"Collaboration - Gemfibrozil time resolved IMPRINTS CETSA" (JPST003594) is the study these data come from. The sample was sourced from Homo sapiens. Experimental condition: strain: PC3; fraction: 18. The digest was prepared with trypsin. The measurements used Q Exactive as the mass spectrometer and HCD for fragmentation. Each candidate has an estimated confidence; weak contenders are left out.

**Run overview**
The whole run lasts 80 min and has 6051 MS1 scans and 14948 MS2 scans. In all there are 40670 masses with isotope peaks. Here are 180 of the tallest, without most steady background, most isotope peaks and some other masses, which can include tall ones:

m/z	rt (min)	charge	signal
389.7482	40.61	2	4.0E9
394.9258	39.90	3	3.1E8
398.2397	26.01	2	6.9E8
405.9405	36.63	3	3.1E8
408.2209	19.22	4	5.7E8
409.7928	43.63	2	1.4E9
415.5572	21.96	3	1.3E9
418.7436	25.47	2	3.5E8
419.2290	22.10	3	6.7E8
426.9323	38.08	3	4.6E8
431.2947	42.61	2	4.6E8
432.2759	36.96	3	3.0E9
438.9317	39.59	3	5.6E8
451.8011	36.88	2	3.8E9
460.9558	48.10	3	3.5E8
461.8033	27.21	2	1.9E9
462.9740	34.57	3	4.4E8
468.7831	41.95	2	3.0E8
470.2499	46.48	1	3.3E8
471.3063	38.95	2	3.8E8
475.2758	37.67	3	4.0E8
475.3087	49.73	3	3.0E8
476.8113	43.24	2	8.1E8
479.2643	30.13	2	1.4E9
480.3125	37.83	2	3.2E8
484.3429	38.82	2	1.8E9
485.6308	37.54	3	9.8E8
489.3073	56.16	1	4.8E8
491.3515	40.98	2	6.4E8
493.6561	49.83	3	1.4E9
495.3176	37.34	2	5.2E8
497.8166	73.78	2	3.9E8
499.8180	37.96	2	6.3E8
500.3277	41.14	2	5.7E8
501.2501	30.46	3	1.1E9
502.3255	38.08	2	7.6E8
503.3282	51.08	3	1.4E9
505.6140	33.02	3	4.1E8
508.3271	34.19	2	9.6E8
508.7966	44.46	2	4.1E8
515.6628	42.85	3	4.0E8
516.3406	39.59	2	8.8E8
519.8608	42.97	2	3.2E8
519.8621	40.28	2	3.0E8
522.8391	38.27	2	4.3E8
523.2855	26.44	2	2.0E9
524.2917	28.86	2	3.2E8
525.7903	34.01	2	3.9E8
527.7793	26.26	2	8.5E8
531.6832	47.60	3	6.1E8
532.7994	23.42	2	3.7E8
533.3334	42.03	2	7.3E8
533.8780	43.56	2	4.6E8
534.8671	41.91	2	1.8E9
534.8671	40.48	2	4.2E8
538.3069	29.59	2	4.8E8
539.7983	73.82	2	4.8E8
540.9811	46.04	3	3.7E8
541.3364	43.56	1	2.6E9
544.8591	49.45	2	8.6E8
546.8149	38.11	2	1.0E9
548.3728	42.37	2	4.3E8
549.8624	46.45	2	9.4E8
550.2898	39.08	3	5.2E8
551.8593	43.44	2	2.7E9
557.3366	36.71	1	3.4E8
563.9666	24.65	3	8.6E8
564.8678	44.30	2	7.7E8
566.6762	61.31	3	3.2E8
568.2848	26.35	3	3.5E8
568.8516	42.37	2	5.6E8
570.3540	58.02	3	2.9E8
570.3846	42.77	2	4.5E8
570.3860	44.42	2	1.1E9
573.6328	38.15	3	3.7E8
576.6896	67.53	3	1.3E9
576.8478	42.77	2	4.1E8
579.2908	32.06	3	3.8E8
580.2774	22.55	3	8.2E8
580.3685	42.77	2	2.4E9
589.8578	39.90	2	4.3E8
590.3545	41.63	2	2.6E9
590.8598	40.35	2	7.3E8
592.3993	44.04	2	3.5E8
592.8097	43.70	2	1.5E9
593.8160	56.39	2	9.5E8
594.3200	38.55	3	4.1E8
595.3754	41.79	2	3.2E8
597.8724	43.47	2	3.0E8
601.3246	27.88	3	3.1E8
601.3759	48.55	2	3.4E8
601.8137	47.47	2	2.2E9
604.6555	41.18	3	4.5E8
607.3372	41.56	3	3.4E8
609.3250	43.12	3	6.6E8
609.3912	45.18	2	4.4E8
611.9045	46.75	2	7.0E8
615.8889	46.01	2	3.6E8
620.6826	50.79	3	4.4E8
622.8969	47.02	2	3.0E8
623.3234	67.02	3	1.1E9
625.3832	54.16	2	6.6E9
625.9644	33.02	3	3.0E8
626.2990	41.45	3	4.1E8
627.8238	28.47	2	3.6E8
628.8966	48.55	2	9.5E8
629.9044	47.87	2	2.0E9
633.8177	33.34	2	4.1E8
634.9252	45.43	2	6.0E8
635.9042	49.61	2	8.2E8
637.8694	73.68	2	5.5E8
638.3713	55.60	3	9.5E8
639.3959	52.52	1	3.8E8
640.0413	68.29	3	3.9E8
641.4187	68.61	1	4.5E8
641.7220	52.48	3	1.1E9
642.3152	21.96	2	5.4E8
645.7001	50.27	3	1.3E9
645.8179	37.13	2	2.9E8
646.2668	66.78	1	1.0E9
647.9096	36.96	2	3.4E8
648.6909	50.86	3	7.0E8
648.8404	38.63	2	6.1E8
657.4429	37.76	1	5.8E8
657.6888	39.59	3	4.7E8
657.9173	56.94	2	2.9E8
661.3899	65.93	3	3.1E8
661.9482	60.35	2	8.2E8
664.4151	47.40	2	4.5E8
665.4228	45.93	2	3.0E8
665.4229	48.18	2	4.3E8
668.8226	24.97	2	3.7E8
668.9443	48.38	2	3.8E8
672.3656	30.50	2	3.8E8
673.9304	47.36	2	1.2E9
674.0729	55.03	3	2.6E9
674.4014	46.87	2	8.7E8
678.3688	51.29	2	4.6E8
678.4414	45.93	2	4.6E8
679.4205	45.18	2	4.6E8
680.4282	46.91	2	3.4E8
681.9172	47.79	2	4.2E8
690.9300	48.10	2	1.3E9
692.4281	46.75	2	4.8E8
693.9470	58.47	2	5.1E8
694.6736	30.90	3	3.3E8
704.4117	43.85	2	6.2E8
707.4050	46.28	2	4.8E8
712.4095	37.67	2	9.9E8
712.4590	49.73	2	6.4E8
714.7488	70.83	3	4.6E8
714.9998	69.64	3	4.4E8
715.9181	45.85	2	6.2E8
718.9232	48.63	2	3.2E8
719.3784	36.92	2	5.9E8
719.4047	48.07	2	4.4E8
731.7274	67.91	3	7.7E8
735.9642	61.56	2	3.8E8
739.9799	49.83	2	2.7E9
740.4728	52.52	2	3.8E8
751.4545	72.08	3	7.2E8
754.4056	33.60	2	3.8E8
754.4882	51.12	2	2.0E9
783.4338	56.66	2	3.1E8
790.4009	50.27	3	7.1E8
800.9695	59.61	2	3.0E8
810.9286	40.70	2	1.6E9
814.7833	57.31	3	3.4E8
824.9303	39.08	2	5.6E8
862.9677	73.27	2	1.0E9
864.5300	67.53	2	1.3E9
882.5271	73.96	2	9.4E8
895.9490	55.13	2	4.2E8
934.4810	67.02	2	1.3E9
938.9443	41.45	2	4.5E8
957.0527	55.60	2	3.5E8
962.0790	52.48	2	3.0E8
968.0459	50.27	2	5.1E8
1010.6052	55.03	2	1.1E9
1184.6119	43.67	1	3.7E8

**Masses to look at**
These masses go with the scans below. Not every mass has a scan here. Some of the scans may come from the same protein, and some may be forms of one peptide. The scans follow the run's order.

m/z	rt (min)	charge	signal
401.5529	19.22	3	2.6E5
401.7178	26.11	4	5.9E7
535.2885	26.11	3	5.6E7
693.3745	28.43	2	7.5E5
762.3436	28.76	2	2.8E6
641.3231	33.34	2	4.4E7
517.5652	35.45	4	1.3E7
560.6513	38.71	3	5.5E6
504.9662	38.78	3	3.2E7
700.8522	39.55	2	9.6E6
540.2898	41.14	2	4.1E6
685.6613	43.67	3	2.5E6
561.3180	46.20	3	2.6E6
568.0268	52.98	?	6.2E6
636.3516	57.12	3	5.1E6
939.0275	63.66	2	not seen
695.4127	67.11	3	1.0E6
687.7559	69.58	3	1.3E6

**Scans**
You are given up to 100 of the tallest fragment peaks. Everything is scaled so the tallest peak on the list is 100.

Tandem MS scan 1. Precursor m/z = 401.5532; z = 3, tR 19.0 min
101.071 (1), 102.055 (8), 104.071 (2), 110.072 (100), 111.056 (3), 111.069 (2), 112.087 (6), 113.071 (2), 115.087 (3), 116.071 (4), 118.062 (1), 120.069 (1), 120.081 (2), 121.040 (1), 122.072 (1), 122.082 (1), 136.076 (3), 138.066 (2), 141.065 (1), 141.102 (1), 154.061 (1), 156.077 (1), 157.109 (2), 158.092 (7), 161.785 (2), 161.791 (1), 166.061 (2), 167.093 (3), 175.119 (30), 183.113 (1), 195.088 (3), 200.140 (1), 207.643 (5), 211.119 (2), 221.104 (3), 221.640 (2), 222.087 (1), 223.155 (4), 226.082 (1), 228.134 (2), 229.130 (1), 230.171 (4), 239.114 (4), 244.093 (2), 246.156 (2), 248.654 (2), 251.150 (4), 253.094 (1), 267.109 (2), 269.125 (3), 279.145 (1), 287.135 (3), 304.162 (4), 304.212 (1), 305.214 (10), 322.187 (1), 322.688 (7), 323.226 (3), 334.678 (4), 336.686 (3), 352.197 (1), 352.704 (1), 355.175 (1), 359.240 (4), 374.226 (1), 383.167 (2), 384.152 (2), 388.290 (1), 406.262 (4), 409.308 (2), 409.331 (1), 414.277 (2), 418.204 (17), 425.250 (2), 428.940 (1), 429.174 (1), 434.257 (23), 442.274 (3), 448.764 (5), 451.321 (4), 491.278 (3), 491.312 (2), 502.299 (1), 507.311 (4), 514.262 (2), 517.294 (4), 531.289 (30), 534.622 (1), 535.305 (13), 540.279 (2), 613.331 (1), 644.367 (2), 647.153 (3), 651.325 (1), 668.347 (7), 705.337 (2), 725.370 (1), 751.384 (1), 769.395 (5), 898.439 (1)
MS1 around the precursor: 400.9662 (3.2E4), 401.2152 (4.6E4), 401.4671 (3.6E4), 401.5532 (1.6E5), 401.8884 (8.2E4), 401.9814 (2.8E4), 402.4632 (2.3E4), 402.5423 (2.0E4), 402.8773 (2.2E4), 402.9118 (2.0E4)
Plausible peptides:
1) (+304.21)-ETHLNER: 0.99
Peak annotations: 102.06 (Imm-E); 110.07 (Imm-H); 112.09 (Imm-R-NH3); 157.11 (y1-H2O); 158.09 (y1-NH3); 175.12 (y1); 200.14 (int(LN-CO)); 211.12 (int(TH-CO)); 221.10 (int(TH-H2O)); 223.16 (int(HL-CO)); 226.08 (int(NE-H2O)); 228.13 (int(LN)); 239.11 (int(TH)); 244.09 (int(NE)); 251.15 (int(HL)); 287.14 (y2-NH3); 304.16 (y2); 305.21 (cleaved tag); 334.68 (y5++); 336.69 (b3++); 352.20 (int(THL)); 406.26 (a1); 418.20 (y3); 434.26 (b1); 507.31 (a2); 514.26 (y4-NH3); 517.29 (b2-H2O); 531.29 (y4); 535.31 (b2); 644.37 (a3); 651.33 (y5-NH3); 668.35 (y5); 751.38 (y6-H2O); 769.40 (y6)

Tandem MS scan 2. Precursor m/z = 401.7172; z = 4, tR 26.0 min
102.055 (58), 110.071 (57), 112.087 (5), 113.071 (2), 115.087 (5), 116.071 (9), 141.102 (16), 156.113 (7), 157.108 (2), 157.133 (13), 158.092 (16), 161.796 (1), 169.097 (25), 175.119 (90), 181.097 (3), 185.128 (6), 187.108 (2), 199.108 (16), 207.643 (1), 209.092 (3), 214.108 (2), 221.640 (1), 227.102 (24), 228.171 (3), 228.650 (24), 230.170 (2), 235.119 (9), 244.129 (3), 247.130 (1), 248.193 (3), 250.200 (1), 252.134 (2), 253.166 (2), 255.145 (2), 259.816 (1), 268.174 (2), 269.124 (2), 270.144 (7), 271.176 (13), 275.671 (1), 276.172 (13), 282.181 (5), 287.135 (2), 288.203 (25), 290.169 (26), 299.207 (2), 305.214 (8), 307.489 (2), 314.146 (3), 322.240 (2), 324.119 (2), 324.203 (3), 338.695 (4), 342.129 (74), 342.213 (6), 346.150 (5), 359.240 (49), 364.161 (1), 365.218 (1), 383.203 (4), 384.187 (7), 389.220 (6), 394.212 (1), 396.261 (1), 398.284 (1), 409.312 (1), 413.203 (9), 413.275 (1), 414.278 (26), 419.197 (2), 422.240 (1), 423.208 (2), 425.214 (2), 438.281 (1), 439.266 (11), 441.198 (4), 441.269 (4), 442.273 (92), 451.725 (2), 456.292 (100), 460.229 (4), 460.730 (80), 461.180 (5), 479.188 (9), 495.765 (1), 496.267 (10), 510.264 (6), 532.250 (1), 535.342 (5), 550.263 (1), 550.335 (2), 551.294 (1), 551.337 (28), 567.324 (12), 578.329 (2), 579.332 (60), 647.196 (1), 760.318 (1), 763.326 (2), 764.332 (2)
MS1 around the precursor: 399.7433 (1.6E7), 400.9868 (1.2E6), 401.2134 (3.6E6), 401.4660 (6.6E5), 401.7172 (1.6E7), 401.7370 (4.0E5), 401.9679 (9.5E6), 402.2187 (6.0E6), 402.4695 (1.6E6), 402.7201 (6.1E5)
Plausible peptides:
1) (+304.21)-HHPEDVEPALR: 0.99
Peak annotations: 102.06 (Imm-E); 110.07 (Imm-H); 112.09 (Imm-R-NH3); 141.10 (int(PA-CO)); 157.11 (y1-H2O); 157.13 (int(AL-CO)); 158.09 (y1-NH3); 169.10 (int(PA)); 175.12 (y1); 185.13 (int(AL)); 199.11 (int(PE-CO)); 209.09 (int(PE-H2O)); 221.64 (b1++); 227.10 (int(PE)); 228.65 (y4++); 235.12 (int(HP)); 271.18 (y2-NH3); 282.18 (int(PAL)); 288.20 (y2); 290.17 (b2++); 305.21 (cleaved tag); 307.49 (b5+++); 324.12 (int(PED-H2O)); 338.70 (b3++); 342.13 (int(PED)); 342.21 (y3-NH3); 346.15 (int(HPE-H2O)); 359.24 (y3); 364.16 (int(HPE)); 394.21 (b4-H2O++); 414.28 (a1); 438.28 (y4-H2O); 439.27 (y4-NH3); 441.20 (int(PEDV)); 442.27 (b1); 451.73 (b5-H2O++); 456.29 (y4); 460.73 (b5++); 479.19 (int(HPED)); 510.26 (b6++); 551.34 (a2); 567.32 (y5-H2O); 579.33 (b2)

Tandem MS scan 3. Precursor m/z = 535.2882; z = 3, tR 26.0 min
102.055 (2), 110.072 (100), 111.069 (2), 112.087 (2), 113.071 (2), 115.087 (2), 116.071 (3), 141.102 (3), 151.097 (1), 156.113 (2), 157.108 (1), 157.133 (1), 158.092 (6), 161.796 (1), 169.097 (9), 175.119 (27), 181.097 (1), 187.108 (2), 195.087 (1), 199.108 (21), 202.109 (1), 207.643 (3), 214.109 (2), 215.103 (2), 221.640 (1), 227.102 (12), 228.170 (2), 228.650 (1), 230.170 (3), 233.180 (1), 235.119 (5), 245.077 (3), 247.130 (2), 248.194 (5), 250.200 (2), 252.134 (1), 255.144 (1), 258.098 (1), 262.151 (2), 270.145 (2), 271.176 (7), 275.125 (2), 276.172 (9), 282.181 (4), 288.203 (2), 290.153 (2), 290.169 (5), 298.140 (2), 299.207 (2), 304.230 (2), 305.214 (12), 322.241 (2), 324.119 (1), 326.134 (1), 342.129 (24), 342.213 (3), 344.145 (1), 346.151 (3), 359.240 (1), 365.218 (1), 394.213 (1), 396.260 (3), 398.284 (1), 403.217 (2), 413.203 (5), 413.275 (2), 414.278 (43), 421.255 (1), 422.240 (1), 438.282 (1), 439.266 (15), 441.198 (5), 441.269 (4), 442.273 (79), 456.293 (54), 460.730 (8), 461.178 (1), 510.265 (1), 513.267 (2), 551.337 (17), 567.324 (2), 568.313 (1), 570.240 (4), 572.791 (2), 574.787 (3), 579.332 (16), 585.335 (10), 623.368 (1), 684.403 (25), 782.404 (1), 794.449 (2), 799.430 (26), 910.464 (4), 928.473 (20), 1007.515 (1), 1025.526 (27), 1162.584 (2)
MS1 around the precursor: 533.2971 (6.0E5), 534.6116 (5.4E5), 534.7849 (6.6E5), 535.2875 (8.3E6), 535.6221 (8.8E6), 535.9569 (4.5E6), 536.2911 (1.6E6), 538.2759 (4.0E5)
Same neutral mass as scan 2, at another charge and at about the same time. Shared peaks include scan 2's b2++, b5++, b6++, y1, y2, y3, y4 and y4++.
Plausible peptides:
1) (+304.21)-HHPEDVEPALR: 0.99
Peak annotations: 102.06 (Imm-E); 110.07 (Imm-H); 112.09 (Imm-R-NH3); 141.10 (int(PA-CO)); 157.11 (y1-H2O); 158.09 (y1-NH3); 169.10 (int(PA)); 175.12 (y1); 187.11 (int(DV-CO)); 199.11 (int(PE-CO)); 215.10 (int(DV)); 221.64 (b1++); 227.10 (int(PE)); 228.65 (y4++); 235.12 (int(HP)); 245.08 (int(ED)); 271.18 (y2-NH3); 282.18 (int(PAL)); 288.20 (y2); 290.17 (b2++); 298.14 (int(EPA)); 305.21 (cleaved tag); 324.12 (int(PED-H2O)); 326.13 (int(EDV-H2O)); 342.13 (int(PED)); 342.21 (y3-NH3); 344.15 (int(EDV)); 359.24 (y3); 394.21 (b4-H2O++); 403.22 (b4++); 414.28 (a1); 438.28 (y4-H2O); 439.27 (y4-NH3); 441.20 (int(PEDV)); 442.27 (b1); 456.29 (y4); 460.73 (b5++); 510.27 (b6++); 513.27 (y9++); 551.34 (a2); 567.32 (y5-H2O); 568.31 (y5-NH3); 570.24 (int(PEDVE)); 572.79 (y10-H2O++); 574.79 (b7++); 579.33 (b2); 585.34 (y5); 684.40 (y6); 782.40 (y7-NH3); 799.43 (y7); 910.46 (y8-H2O); 928.47 (y8); 1007.52 (y9-H2O); 1025.53 (y9); 1162.58 (y10)

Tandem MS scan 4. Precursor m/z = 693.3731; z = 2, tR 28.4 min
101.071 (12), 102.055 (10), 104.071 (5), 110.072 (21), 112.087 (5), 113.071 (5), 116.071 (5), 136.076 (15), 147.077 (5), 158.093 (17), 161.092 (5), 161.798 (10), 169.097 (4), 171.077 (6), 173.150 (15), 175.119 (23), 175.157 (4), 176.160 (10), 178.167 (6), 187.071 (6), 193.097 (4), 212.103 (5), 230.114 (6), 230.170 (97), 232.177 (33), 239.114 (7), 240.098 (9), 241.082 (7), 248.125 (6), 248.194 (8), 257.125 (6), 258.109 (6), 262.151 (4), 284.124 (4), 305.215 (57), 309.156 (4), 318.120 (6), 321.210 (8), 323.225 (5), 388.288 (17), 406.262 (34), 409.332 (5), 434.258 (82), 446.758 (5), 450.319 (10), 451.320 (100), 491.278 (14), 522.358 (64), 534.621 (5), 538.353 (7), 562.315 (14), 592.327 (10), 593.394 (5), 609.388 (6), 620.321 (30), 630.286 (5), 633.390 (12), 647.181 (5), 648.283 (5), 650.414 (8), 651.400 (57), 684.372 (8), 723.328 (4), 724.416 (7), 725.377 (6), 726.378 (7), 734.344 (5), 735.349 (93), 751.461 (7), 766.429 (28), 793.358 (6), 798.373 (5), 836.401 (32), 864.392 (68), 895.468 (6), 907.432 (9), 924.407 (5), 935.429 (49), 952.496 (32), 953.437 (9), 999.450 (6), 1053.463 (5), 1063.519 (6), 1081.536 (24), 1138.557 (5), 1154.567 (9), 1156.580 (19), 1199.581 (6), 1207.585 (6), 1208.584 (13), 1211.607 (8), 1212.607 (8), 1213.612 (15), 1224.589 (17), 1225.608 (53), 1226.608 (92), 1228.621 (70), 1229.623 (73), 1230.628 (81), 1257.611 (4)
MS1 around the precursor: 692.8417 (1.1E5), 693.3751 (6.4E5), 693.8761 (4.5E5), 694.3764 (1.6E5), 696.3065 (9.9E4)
Plausible peptides:
1) (+304.21)-EGEDEAK(+304.21): 0.99
Peak annotations: 102.06 (Imm-E); 305.22 (cleaved tag); 406.26 (a1); 434.26 (b1); 451.32 (y1); 491.28 (b2); 522.36 (y2); 592.33 (a3); 620.32 (b3); 633.39 (y3-H2O); 651.40 (y3); 684.37 (p-H2O++); 735.35 (b4); 766.43 (y4); 836.40 (a5); 864.39 (b5); 895.47 (y5); 907.43 (a6); 935.43 (b6); 952.50 (y6)

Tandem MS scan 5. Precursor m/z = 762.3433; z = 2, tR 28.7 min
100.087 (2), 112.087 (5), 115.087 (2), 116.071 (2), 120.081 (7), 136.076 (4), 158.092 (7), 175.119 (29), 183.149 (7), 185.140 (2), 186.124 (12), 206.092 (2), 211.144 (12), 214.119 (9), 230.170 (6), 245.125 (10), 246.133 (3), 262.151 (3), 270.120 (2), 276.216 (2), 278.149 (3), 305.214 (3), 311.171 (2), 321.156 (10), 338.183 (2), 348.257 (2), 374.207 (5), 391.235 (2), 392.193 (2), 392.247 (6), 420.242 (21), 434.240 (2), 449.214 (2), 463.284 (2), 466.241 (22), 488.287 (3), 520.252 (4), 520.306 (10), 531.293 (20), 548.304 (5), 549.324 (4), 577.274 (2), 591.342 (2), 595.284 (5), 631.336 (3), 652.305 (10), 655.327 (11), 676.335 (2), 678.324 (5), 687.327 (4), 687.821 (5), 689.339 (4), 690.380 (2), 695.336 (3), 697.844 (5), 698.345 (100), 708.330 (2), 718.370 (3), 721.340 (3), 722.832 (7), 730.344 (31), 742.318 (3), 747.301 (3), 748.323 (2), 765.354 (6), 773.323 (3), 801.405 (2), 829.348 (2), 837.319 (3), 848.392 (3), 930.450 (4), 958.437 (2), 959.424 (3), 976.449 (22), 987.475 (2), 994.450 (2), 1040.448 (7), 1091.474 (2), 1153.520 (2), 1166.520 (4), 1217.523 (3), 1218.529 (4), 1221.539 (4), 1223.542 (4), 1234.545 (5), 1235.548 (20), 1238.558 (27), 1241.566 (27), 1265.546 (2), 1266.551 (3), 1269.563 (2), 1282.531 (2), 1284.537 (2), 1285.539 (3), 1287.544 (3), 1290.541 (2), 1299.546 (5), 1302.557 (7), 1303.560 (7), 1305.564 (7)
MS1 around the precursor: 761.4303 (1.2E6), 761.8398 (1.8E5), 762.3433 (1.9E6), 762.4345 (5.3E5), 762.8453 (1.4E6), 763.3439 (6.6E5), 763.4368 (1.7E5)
Plausible peptides:
1) (+304.21)-DQM(+15.99)SM(+15.99)EGFSR: 0.99
Peak annotations: 112.09 (Imm-R-NH3); 120.08 (Imm-F); 158.09 (y1-NH3); 175.12 (y1); 245.13 (y2-NH3); 262.15 (y2); 305.21 (cleaved tag); 392.19 (y3-NH3); 392.25 (a1); 420.24 (b1); 449.21 (y4-NH3); 466.24 (y4); 520.31 (a2); 548.30 (b2); 577.27 (y5-H2O); 595.28 (y5); 631.34 (b3-CH4SO); 678.32 (y6-CH4SO); 695.34 (b3); 718.37 (b4-CH4SO); 730.34 (p-CH4SO++); 742.32 (y6); 765.35 (y7-CH4SO); 829.35 (y7); 994.45 (b6-CH4SO); 1040.45 (y9-CH4SO)

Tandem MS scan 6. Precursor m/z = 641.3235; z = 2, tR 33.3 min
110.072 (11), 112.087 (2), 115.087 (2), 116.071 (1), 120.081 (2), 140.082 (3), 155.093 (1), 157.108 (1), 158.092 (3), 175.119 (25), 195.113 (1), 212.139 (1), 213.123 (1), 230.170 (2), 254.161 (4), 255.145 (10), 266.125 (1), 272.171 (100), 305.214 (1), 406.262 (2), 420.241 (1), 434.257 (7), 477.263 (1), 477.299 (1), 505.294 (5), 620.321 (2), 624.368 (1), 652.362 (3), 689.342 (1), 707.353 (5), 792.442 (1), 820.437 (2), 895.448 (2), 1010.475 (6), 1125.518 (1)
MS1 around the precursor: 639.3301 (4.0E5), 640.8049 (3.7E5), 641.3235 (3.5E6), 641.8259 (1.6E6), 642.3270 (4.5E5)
Plausible peptides:
1) (+304.21)-EAFQDDPR: 0.99
Peak annotations: 112.09 (Imm-R-NH3); 120.08 (Imm-F); 157.11 (y1-H2O); 158.09 (y1-NH3); 175.12 (y1); 254.16 (y2-H2O); 255.15 (y2-NH3); 272.17 (y2); 305.21 (cleaved tag); 406.26 (a1); 434.26 (b1); 477.30 (a2); 505.29 (b2); 624.37 (a3); 652.36 (b3); 895.45 (b5); 1010.48 (b6)

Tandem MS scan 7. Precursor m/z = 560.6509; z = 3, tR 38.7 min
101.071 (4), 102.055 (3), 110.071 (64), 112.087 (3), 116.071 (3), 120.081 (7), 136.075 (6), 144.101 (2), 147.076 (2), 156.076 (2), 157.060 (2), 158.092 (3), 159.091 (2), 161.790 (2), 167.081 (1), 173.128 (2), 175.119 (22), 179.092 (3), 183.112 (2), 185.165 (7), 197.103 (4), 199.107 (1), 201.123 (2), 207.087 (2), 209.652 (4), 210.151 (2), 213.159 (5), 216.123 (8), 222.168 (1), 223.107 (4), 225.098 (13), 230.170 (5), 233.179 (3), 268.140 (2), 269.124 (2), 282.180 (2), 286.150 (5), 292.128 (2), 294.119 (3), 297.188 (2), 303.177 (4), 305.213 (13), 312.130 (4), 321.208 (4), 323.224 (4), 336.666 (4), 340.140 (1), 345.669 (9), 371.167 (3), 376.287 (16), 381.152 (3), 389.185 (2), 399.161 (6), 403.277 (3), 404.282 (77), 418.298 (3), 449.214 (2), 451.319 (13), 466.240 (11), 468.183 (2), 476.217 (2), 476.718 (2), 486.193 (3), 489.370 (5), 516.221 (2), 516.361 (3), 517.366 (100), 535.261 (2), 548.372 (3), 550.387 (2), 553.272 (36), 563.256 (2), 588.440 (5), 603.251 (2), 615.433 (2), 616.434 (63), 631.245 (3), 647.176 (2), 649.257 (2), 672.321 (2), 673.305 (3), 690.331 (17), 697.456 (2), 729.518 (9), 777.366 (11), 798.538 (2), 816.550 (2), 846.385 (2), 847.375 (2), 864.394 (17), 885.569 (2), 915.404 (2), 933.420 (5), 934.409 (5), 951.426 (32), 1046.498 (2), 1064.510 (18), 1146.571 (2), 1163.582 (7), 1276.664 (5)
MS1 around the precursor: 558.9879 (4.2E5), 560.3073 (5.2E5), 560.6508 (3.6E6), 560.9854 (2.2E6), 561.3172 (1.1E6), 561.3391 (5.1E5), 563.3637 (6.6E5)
Plausible peptides:
1) (+304.21)-VIVLSSSHSYQR: 0.99
Peak annotations: 101.07 (Imm-Q); 110.07 (Imm-H); 112.09 (Imm-R-NH3); 136.08 (Imm-Y); 158.09 (y1-NH3); 173.13 (int(LS-CO)); 175.12 (y1); 183.11 (int(LS-H2O)); 185.17 (int(IV-CO)); 197.10 (int(SH-CO)); 201.12 (int(LS)); 207.09 (int(SH-H2O)); 213.16 (int(IV)); 225.10 (int(SH)); 286.15 (y2-NH3); 292.13 (int(YQ)); 294.12 (int(SSH-H2O)); 303.18 (y2); 305.21 (cleaved tag); 312.13 (int(SSH)); 336.67 (y5-H2O++); 345.67 (y5++); 376.29 (a1); 389.19 (y6++); 399.16 (int(SSSH)); 404.28 (b1); 449.21 (y3-NH3); 466.24 (y3); 476.22 (y8++); 476.72 (y8++ isotope); 489.37 (a2); 516.22 (int(HSYQ)); 517.37 (b2); 535.26 (y4-H2O); 553.27 (y4); 588.44 (a3); 616.43 (b3); 672.32 (y5-H2O); 673.31 (y5-NH3); 690.33 (y5); 729.52 (b4); 777.37 (y6); 798.54 (b5-H2O); 816.55 (b5); 846.39 (y7-H2O); 847.38 (y7-NH3); 864.39 (y7); 885.57 (b6-H2O); 933.42 (y8-H2O); 951.43 (y8); 1046.50 (y9-H2O); 1064.51 (y9); 1163.58 (y10); 1276.66 (y11)

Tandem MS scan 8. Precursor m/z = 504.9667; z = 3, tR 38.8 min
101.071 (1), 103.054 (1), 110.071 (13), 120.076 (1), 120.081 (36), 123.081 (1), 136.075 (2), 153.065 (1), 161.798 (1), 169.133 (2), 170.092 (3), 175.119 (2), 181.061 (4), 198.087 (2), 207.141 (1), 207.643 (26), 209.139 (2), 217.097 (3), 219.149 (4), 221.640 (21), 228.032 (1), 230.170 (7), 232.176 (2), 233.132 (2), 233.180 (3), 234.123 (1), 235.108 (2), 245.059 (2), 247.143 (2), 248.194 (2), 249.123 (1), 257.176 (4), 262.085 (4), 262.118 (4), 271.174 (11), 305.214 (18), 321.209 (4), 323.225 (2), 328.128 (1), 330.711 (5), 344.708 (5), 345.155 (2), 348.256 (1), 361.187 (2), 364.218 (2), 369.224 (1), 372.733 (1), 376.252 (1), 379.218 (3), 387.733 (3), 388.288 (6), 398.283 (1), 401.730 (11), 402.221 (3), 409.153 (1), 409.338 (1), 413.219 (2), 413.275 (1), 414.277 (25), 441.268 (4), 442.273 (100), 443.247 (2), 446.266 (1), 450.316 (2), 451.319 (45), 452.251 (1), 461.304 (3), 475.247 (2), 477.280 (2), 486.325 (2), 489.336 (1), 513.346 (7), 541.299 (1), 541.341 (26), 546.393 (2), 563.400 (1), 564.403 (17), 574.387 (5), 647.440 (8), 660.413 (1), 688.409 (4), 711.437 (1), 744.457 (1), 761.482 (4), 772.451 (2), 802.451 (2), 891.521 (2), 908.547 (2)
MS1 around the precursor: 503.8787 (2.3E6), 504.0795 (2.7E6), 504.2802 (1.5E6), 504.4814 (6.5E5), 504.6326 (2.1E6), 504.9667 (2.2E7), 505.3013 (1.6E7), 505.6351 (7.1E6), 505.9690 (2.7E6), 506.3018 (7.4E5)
Plausible peptides:
1) (+304.21)-HVFNM(+15.99)LK(+304.21): 0.99
Peak annotations: 110.07 (Imm-H); 120.08 (Imm-F); 219.15 (int(VF-CO)); 221.64 (b1++); 234.12 (int(FN-CO)); 247.14 (int(VF)); 262.09 (int(NM(+15.99))); 262.12 (int(FN)); 271.17 (b2++); 305.21 (cleaved tag); 344.71 (b3++); 361.19 (int(VFN)); 401.73 (b4++); 409.15 (int(FNM(+15.99))); 414.28 (a1); 442.27 (b1); 451.32 (y1); 475.25 (b5++); 513.35 (a2); 541.34 (b2); 546.39 (y2-H2O); 564.40 (y2); 647.44 (y3-CH4SO); 660.41 (a3); 688.41 (b3); 711.44 (y3); 761.48 (y4-CH4SO); 802.45 (b4); 908.55 (y5-CH4SO)

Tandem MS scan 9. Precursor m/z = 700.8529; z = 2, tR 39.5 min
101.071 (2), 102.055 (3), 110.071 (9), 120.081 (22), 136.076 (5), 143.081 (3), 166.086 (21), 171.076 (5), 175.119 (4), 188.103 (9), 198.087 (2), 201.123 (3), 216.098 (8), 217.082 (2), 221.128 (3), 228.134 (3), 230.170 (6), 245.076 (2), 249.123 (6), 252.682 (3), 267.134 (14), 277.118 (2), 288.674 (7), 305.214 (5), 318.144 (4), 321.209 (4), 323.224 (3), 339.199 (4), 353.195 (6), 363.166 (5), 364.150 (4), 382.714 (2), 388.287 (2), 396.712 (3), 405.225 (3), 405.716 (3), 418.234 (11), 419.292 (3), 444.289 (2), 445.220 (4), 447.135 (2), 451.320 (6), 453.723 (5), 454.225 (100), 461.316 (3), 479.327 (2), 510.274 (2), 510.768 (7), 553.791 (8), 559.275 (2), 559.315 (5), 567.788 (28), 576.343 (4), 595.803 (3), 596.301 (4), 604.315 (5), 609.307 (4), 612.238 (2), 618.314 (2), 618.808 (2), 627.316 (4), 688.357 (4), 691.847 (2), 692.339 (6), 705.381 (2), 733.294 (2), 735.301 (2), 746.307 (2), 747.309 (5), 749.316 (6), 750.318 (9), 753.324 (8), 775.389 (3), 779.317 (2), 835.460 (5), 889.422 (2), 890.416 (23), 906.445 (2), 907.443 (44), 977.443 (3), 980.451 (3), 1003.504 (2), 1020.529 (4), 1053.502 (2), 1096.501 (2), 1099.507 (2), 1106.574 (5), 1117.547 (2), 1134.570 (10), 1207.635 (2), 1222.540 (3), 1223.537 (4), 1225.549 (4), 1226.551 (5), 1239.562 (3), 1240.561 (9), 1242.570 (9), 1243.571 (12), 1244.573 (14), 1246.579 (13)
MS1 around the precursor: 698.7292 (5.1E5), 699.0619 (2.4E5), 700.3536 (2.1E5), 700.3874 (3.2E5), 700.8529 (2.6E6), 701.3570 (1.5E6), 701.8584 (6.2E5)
Plausible peptides:
1) (+304.21)-RDESDINTF: 0.99
Peak annotations: 102.06 (Imm-E); 120.08 (Imm-F); 166.09 (y1); 188.10 (int(NT-CO)); 198.09 (int(NT-H2O)); 216.10 (int(NT)); 217.08 (int(ES)); 228.13 (int(IN)); 245.08 (int(DE)); 249.12 (y2-H2O); 267.13 (y2); 305.21 (cleaved tag); 363.17 (y3-H2O); 364.15 (y3-NH3); 396.71 (b4++); 445.22 (b5-H2O++); 447.14 (int(DESD)); 454.23 (b5++); 461.32 (b1); 510.77 (b6++); 559.28 (b7-NH3++); 559.32 (b2-NH3); 567.79 (b7++); 576.34 (b2); 609.31 (b8-H2O++); 618.31 (b8++); 688.36 (b3-NH3); 691.85 (p-H2O++); 692.34 (p-NH3++); 705.38 (b3); 775.39 (b4-NH3); 890.42 (b5-NH3); 907.44 (b5); 1003.50 (b6-NH3); 1020.53 (b6); 1106.57 (a7); 1117.55 (b7-NH3); 1134.57 (b7)

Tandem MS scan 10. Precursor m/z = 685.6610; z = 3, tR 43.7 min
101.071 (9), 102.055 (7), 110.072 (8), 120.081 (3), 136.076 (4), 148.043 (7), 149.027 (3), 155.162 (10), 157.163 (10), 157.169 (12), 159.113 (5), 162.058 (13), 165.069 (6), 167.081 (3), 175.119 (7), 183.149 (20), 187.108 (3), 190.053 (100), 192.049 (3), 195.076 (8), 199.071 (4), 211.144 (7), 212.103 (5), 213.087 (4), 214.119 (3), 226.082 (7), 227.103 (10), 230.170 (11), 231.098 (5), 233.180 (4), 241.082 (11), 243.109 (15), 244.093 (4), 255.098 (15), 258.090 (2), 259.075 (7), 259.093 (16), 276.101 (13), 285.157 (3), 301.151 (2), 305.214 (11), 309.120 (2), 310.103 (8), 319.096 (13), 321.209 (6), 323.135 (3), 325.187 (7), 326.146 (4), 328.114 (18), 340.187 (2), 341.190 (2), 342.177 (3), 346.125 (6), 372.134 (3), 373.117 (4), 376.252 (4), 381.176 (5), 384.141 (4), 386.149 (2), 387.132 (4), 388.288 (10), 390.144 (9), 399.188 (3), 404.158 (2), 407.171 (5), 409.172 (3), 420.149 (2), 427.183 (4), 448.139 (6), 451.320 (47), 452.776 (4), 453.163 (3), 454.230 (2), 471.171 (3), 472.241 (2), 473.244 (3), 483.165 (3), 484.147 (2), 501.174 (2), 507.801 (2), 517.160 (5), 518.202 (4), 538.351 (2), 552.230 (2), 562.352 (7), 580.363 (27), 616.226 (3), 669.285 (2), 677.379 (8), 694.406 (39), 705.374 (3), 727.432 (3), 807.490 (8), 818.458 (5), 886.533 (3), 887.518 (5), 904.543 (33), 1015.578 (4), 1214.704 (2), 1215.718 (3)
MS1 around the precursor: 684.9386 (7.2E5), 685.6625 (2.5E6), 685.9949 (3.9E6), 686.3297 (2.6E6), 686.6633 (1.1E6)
Plausible peptides:
1) (+42.01)-M(+15.99)EESVNQM(+15.99)QPLNEK(+304.21): 0.99
Peak annotations: 101.07 (Imm-Q); 102.06 (Imm-E); 159.11 (int(SV-CO)); 162.06 (a1); 183.15 (int(PL-CO)); 187.11 (int(SV)); 190.05 (b1); 211.14 (int(PL)); 214.12 (int(VN)); 226.08 (int(NE-H2O)); 231.10 (int(EE-CO)); 241.08 (int(EE-H2O)); 243.11 (int(NQ)); 244.09 (int(NE)); 255.10 (b2-CH4SO); 259.09 (int(EE)); 276.10 (int(QM(+15.99))); 301.15 (int(SVN)); 305.21 (cleaved tag); 319.10 (b2); 325.19 (int(PLN)); 328.11 (int(EES-H2O)); 342.18 (int(VNQ)); 346.13 (int(EES)); 384.14 (b3-CH4SO); 390.14 (int(NQM(+15.99))); 404.16 (int(QM(+15.99)Q)); 448.14 (b3); 451.32 (y1); 452.78 (y5++); 454.23 (int(PLNE)); 471.17 (b4-CH4SO); 507.80 (y6-H2O++); 517.16 (b4-H2O); 518.20 (int(NQM(+15.99)Q)); 562.35 (y2-H2O); 580.36 (y2); 616.23 (b5-H2O); 677.38 (y3-NH3); 694.41 (y3); 807.49 (y4); 886.53 (y5-H2O); 887.52 (y5-NH3); 904.54 (y5); 1015.58 (y6-NH3)

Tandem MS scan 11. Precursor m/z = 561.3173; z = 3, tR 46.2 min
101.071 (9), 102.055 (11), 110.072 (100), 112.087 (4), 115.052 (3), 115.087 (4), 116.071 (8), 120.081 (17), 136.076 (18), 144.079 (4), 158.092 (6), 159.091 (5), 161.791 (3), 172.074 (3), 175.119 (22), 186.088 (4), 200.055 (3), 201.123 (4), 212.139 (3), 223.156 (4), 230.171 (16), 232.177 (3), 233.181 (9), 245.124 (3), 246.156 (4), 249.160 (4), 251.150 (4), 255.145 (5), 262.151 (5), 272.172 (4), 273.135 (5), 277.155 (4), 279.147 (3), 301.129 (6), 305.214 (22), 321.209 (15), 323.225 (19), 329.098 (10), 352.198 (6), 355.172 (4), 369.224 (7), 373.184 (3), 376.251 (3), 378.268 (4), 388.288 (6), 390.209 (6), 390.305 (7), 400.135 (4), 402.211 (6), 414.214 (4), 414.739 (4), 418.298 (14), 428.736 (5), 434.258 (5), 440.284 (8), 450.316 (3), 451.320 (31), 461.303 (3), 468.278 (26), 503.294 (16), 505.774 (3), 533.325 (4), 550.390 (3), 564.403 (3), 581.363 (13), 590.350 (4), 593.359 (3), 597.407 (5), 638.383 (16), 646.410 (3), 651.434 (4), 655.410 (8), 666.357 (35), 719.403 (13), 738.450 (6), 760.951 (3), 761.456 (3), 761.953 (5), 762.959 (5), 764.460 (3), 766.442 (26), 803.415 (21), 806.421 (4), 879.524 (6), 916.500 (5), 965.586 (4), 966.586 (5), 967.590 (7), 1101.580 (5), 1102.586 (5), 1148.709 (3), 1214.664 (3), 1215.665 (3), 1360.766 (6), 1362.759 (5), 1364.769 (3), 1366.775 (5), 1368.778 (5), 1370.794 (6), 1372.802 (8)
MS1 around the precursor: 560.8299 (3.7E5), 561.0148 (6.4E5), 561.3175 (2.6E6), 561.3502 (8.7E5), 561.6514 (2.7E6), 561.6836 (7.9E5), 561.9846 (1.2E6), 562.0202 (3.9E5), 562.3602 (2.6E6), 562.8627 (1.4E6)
Plausible peptides:
1) (+304.21)-YLGQLHYLQSR: 0.99
Peak annotations: 101.07 (Imm-Q); 110.07 (Imm-H); 112.09 (Imm-R-NH3); 136.08 (Imm-Y); 158.09 (y1-NH3); 175.12 (y1); 186.09 (int(GQ)); 223.16 (int(LH-CO)); 245.12 (y2-NH3); 249.16 (int(YL-CO)); 251.15 (int(LH)); 262.15 (y2); 273.14 (int(HY-CO)); 277.16 (int(YL)); 301.13 (int(HY)); 305.21 (cleaved tag); 373.18 (y3-NH3); 390.21 (y3); 402.21 (y6++); 414.21 (int(LHY)); 440.28 (a1); 468.28 (b1); 503.29 (y4); 581.36 (b2); 638.38 (b3); 666.36 (y5); 738.45 (a4); 766.44 (b4); 803.42 (y6); 879.52 (b5); 916.50 (y7); 1101.58 (y9); 1102.59 (y9 isotope); 1214.66 (y10); 1215.67 (y10 isotope)

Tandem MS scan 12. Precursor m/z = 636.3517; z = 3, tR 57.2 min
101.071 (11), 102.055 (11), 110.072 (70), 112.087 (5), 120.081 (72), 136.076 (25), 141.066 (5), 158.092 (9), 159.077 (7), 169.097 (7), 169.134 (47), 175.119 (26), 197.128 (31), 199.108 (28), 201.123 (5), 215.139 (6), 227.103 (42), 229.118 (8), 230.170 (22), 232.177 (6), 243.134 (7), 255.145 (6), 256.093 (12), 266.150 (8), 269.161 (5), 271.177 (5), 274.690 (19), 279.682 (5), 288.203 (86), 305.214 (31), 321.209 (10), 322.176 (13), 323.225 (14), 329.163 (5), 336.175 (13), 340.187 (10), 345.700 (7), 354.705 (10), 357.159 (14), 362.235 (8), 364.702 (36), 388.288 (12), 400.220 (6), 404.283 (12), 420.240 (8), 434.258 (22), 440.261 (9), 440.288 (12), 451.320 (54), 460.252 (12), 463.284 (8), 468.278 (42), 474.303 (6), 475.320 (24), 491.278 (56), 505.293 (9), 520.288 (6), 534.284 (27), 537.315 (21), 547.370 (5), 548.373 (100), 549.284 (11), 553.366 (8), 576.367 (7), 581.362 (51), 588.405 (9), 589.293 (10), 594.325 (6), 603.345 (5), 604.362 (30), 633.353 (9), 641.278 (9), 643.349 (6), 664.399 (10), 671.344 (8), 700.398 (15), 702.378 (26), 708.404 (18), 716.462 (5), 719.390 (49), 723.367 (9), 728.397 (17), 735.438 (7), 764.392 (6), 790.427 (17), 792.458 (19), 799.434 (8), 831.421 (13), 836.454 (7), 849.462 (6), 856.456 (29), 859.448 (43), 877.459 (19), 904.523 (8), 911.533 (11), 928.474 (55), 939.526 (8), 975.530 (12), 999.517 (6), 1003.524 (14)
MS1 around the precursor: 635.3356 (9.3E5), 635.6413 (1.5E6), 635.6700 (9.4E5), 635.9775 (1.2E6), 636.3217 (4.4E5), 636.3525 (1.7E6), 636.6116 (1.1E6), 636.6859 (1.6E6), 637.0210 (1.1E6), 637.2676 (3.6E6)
Plausible peptides:
1) (+304.21)-YIM(+15.99)AGFPVC(+57.02)PK(+304.21): 0.99
Peak annotations: 120.08 (Imm-F); 136.08 (Imm-Y); 274.69 (y2++); 305.21 (cleaved tag); 354.71 (y3++); 357.16 (int(PVC(+57.02))); 440.29 (a1); 451.32 (y1); 468.28 (b1); 548.37 (y2); 553.37 (a2); 581.36 (b2); 664.40 (b3-CH4SO); 700.40 (a3); 708.40 (y3); 728.40 (b3); 735.44 (b4-CH4SO); 792.46 (b5-CH4SO); 799.43 (b4); 856.46 (b5); 904.52 (y5); 939.53 (b6-CH4SO); 975.53 (a6); 1003.52 (b6)
Probably co-isolated: (+304.21)-GEIDASVPELEGDLR, charge 3, m/z 635.34; its peaks: 175.12 (y1); 288.20 (y2); 460.25 (y4); 491.28 (b2); 589.29 (y5); 604.36 (b3); 702.38 (y6); 719.39 (b4); 790.43 (b5); 831.42 (y7); 877.46 (b6); 928.47 (y8)

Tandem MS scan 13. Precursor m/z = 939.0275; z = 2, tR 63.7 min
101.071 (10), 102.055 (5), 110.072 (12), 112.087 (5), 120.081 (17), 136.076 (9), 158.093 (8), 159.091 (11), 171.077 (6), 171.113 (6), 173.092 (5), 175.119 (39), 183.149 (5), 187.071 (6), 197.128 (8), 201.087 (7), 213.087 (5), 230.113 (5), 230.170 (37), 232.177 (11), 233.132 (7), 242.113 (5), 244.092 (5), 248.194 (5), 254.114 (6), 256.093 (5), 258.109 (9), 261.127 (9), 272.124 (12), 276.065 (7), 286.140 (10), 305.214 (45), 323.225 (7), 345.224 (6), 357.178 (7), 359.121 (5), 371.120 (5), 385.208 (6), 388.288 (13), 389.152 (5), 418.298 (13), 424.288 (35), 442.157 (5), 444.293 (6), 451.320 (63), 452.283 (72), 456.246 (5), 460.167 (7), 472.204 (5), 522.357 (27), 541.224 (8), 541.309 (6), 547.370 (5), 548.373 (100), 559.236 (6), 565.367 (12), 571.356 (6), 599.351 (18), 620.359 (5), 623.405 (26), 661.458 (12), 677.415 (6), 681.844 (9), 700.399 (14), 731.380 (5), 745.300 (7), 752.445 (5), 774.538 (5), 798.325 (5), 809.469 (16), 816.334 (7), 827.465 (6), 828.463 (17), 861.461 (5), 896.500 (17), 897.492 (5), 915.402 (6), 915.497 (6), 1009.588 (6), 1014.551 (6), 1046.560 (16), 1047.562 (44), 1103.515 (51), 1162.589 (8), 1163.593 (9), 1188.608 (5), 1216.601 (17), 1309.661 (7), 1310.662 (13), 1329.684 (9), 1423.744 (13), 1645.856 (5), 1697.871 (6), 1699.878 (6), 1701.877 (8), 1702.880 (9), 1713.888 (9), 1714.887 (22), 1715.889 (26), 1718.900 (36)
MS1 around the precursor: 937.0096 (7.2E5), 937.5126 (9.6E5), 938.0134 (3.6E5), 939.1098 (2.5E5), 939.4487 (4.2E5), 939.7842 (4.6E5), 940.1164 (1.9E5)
Plausible peptides:
1) (+304.21)-FFTQC(+57.02)DILPK(+304.21): 0.99
Peak annotations: 101.07 (Imm-Q); 120.08 (Imm-F); 305.21 (cleaved tag); 389.15 (int(C(+57.02)DI)); 424.29 (a1); 451.32 (y1); 452.28 (b1); 548.37 (y2); 571.36 (a2); 599.35 (b2); 661.46 (y3); 700.40 (b3); 774.54 (y4); 828.46 (b4); 1103.52 (b6); 1188.61 (a7); 1216.60 (b7); 1329.68 (b8)

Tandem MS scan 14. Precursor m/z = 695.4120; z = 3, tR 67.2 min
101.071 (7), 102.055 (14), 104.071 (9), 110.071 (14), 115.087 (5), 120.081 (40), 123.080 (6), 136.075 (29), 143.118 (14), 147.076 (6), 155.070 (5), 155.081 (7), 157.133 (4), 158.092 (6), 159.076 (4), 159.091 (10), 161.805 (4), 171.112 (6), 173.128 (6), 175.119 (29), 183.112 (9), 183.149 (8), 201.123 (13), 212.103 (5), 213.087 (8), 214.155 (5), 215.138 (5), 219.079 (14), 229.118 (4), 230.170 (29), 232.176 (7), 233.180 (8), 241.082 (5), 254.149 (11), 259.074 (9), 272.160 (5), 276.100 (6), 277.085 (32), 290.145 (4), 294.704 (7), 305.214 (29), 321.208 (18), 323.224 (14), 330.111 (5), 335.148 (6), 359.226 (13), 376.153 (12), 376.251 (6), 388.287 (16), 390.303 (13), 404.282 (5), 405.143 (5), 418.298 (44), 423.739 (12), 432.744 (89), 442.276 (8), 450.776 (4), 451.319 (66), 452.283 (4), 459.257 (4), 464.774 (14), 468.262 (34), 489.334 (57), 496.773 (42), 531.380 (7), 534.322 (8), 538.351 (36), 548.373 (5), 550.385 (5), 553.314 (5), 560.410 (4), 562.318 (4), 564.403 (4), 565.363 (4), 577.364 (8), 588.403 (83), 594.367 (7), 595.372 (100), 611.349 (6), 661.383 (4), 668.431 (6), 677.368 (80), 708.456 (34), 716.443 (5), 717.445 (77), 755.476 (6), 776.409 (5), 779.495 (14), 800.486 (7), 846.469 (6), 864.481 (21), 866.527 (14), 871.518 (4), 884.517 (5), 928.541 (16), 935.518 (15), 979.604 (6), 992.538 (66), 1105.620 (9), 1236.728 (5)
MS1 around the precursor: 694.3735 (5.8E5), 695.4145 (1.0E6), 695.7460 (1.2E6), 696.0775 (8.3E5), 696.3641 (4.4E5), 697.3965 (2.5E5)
Plausible peptides:
1) (+304.21)-IAVEM(+15.99)AGILSALGSK(+304.21): 0.99
Peak annotations: 102.06 (Imm-E); 143.12 (int(AV-CO)); 159.08 (int(SA)); 171.11 (int(AV)); 173.13 (int(LS-CO)); 183.11 (int(LS-H2O)); 201.12 (int(LS)); 219.08 (int(M(+15.99)A)); 229.12 (int(VE)); 254.15 (int(LSA-H2O)); 259.07 (int(EM(+15.99)-H2O)); 272.16 (int(LSA)); 276.10 (int(M(+15.99)AG)); 277.09 (int(EM(+15.99))); 305.21 (cleaved tag); 376.15 (int(VEM(+15.99))); 390.30 (a1); 405.14 (int(EM(+15.99)AG)); 418.30 (b1); 451.32 (y1); 489.33 (b2); 538.35 (y2); 560.41 (a3); 577.36 (y3-H2O); 588.40 (b3); 595.37 (y3); 708.46 (y4); 717.45 (b4); 779.50 (y5); 800.49 (b5-CH4SO); 846.47 (b5-H2O); 864.48 (b5); 866.53 (y6); 871.52 (b6-CH4SO); 928.54 (b7-CH4SO); 935.52 (b6); 979.60 (y7); 992.54 (b7); 1105.62 (b8)

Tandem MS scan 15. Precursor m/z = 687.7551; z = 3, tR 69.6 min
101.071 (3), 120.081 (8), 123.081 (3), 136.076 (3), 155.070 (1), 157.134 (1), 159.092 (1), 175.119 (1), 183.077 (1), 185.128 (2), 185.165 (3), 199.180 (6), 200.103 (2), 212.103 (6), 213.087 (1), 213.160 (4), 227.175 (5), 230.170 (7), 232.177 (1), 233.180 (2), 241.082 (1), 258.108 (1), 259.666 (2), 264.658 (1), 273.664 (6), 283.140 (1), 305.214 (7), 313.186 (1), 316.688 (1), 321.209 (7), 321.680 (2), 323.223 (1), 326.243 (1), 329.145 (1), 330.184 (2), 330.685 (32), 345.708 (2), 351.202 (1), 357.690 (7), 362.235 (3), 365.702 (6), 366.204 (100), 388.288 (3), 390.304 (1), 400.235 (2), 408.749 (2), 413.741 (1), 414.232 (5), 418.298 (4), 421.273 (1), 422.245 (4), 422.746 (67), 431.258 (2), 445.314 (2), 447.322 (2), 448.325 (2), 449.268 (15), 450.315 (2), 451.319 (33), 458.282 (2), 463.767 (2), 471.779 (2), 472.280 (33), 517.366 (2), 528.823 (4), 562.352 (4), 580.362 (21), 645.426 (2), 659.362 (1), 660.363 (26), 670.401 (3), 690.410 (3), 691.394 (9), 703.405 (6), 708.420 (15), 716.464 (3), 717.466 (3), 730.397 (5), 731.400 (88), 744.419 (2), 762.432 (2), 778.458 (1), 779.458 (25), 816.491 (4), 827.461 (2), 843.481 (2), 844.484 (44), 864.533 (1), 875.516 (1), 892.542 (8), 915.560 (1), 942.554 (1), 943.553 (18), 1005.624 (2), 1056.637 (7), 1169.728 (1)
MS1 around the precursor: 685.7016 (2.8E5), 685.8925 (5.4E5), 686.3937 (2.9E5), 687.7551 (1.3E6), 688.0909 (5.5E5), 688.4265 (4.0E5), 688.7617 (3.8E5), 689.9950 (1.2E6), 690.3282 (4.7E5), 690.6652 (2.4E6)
Plausible peptides:
1) (+304.21)-GSPNALVLLIAQEK(+304.21): 0.99
Peak annotations: 101.07 (Imm-Q); 157.13 (int(AL-CO)); 185.13 (int(AL)); 185.17 (int(LV-CO)); 199.18 (int(LL-CO)); 200.10 (int(AQ)); 212.10 (int(PN)); 213.16 (int(LV)); 227.18 (int(LL)); 258.11 (int(QE)); 283.14 (int(PNA)); 305.21 (cleaved tag); 313.19 (int(IAQ)); 326.24 (int(LVL)); 329.15 (int(AQE)); 345.71 (y3-H2O++); 362.24 (b1); 421.27 (a2); 431.26 (b2-H2O); 449.27 (b2); 451.32 (y1); 562.35 (y2-H2O); 580.36 (y2); 660.36 (b4); 690.41 (y3-H2O); 691.39 (y3-NH3); 703.41 (a5); 708.42 (y3); 731.40 (b5); 762.43 (y4-NH3); 779.46 (y4); 816.49 (a6); 827.46 (b6-NH3); 844.48 (b6); 875.52 (y5-NH3); 892.54 (y5); 915.56 (a7); 943.55 (b7); 1005.62 (y6); 1056.64 (b8); 1169.73 (b9)

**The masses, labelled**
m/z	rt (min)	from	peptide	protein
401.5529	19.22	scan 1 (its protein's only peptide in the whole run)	(+304.21)-ETHLNER	KBTBD2 (rests on one peptide)
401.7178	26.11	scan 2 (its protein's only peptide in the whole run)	(+304.21)-HHPEDVEPALR	AKR1A1 (rests on one peptide)
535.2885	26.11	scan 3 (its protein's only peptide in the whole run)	(+304.21)-HHPEDVEPALR	AKR1A1 (rests on one peptide)
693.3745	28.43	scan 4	(+304.21)-EGEDEAK(+304.21)	PLCB3
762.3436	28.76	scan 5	(+304.21)-DQM(+15.99)SM(+15.99)EGFSR	PLCB3
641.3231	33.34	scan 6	(+304.21)-EAFQDDPR	CUL5
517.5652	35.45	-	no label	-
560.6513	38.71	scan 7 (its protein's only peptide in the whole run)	(+304.21)-VIVLSSSHSYQR	PSMG2 (rests on one peptide)
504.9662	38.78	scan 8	(+304.21)-HVFNM(+15.99)LK(+304.21)	APP
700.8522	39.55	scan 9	(+304.21)-RDESDINTF	CUL5
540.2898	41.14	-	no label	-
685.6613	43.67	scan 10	(+42.01)-M(+15.99)EESVNQM(+15.99)QPLNEK(+304.21)	RO60
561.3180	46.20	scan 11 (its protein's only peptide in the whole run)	(+304.21)-YLGQLHYLQSR	PTPN23 (rests on one peptide)
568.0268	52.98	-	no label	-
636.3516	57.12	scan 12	(+304.21)-YIM(+15.99)AGFPVC(+57.02)PK(+304.21)	PDE12
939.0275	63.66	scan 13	(+304.21)-FFTQC(+57.02)DILPK(+304.21)	CUL5
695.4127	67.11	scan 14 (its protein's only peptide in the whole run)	(+304.21)-IAVEM(+15.99)AGILSALGSK(+304.21)	GSR (rests on one peptide)
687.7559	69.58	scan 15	(+304.21)-GSPNALVLLIAQEK(+304.21)	GSS

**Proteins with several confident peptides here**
- Scans 4 and 5: 2 peptides of 1-phosphatidylinositol 4,5-bisphosphate phosphodiesterase beta-3 (PLCB3, Q01970). These scans cover residues 289-298 and 1023-1029 of its 1234 residues.
- Scans 6, 9 and 13: 3 peptides of Cullin-5 (CUL5, Q93034). These scans cover residues 100-109, 357-364 and 768-776 of its 780 residues.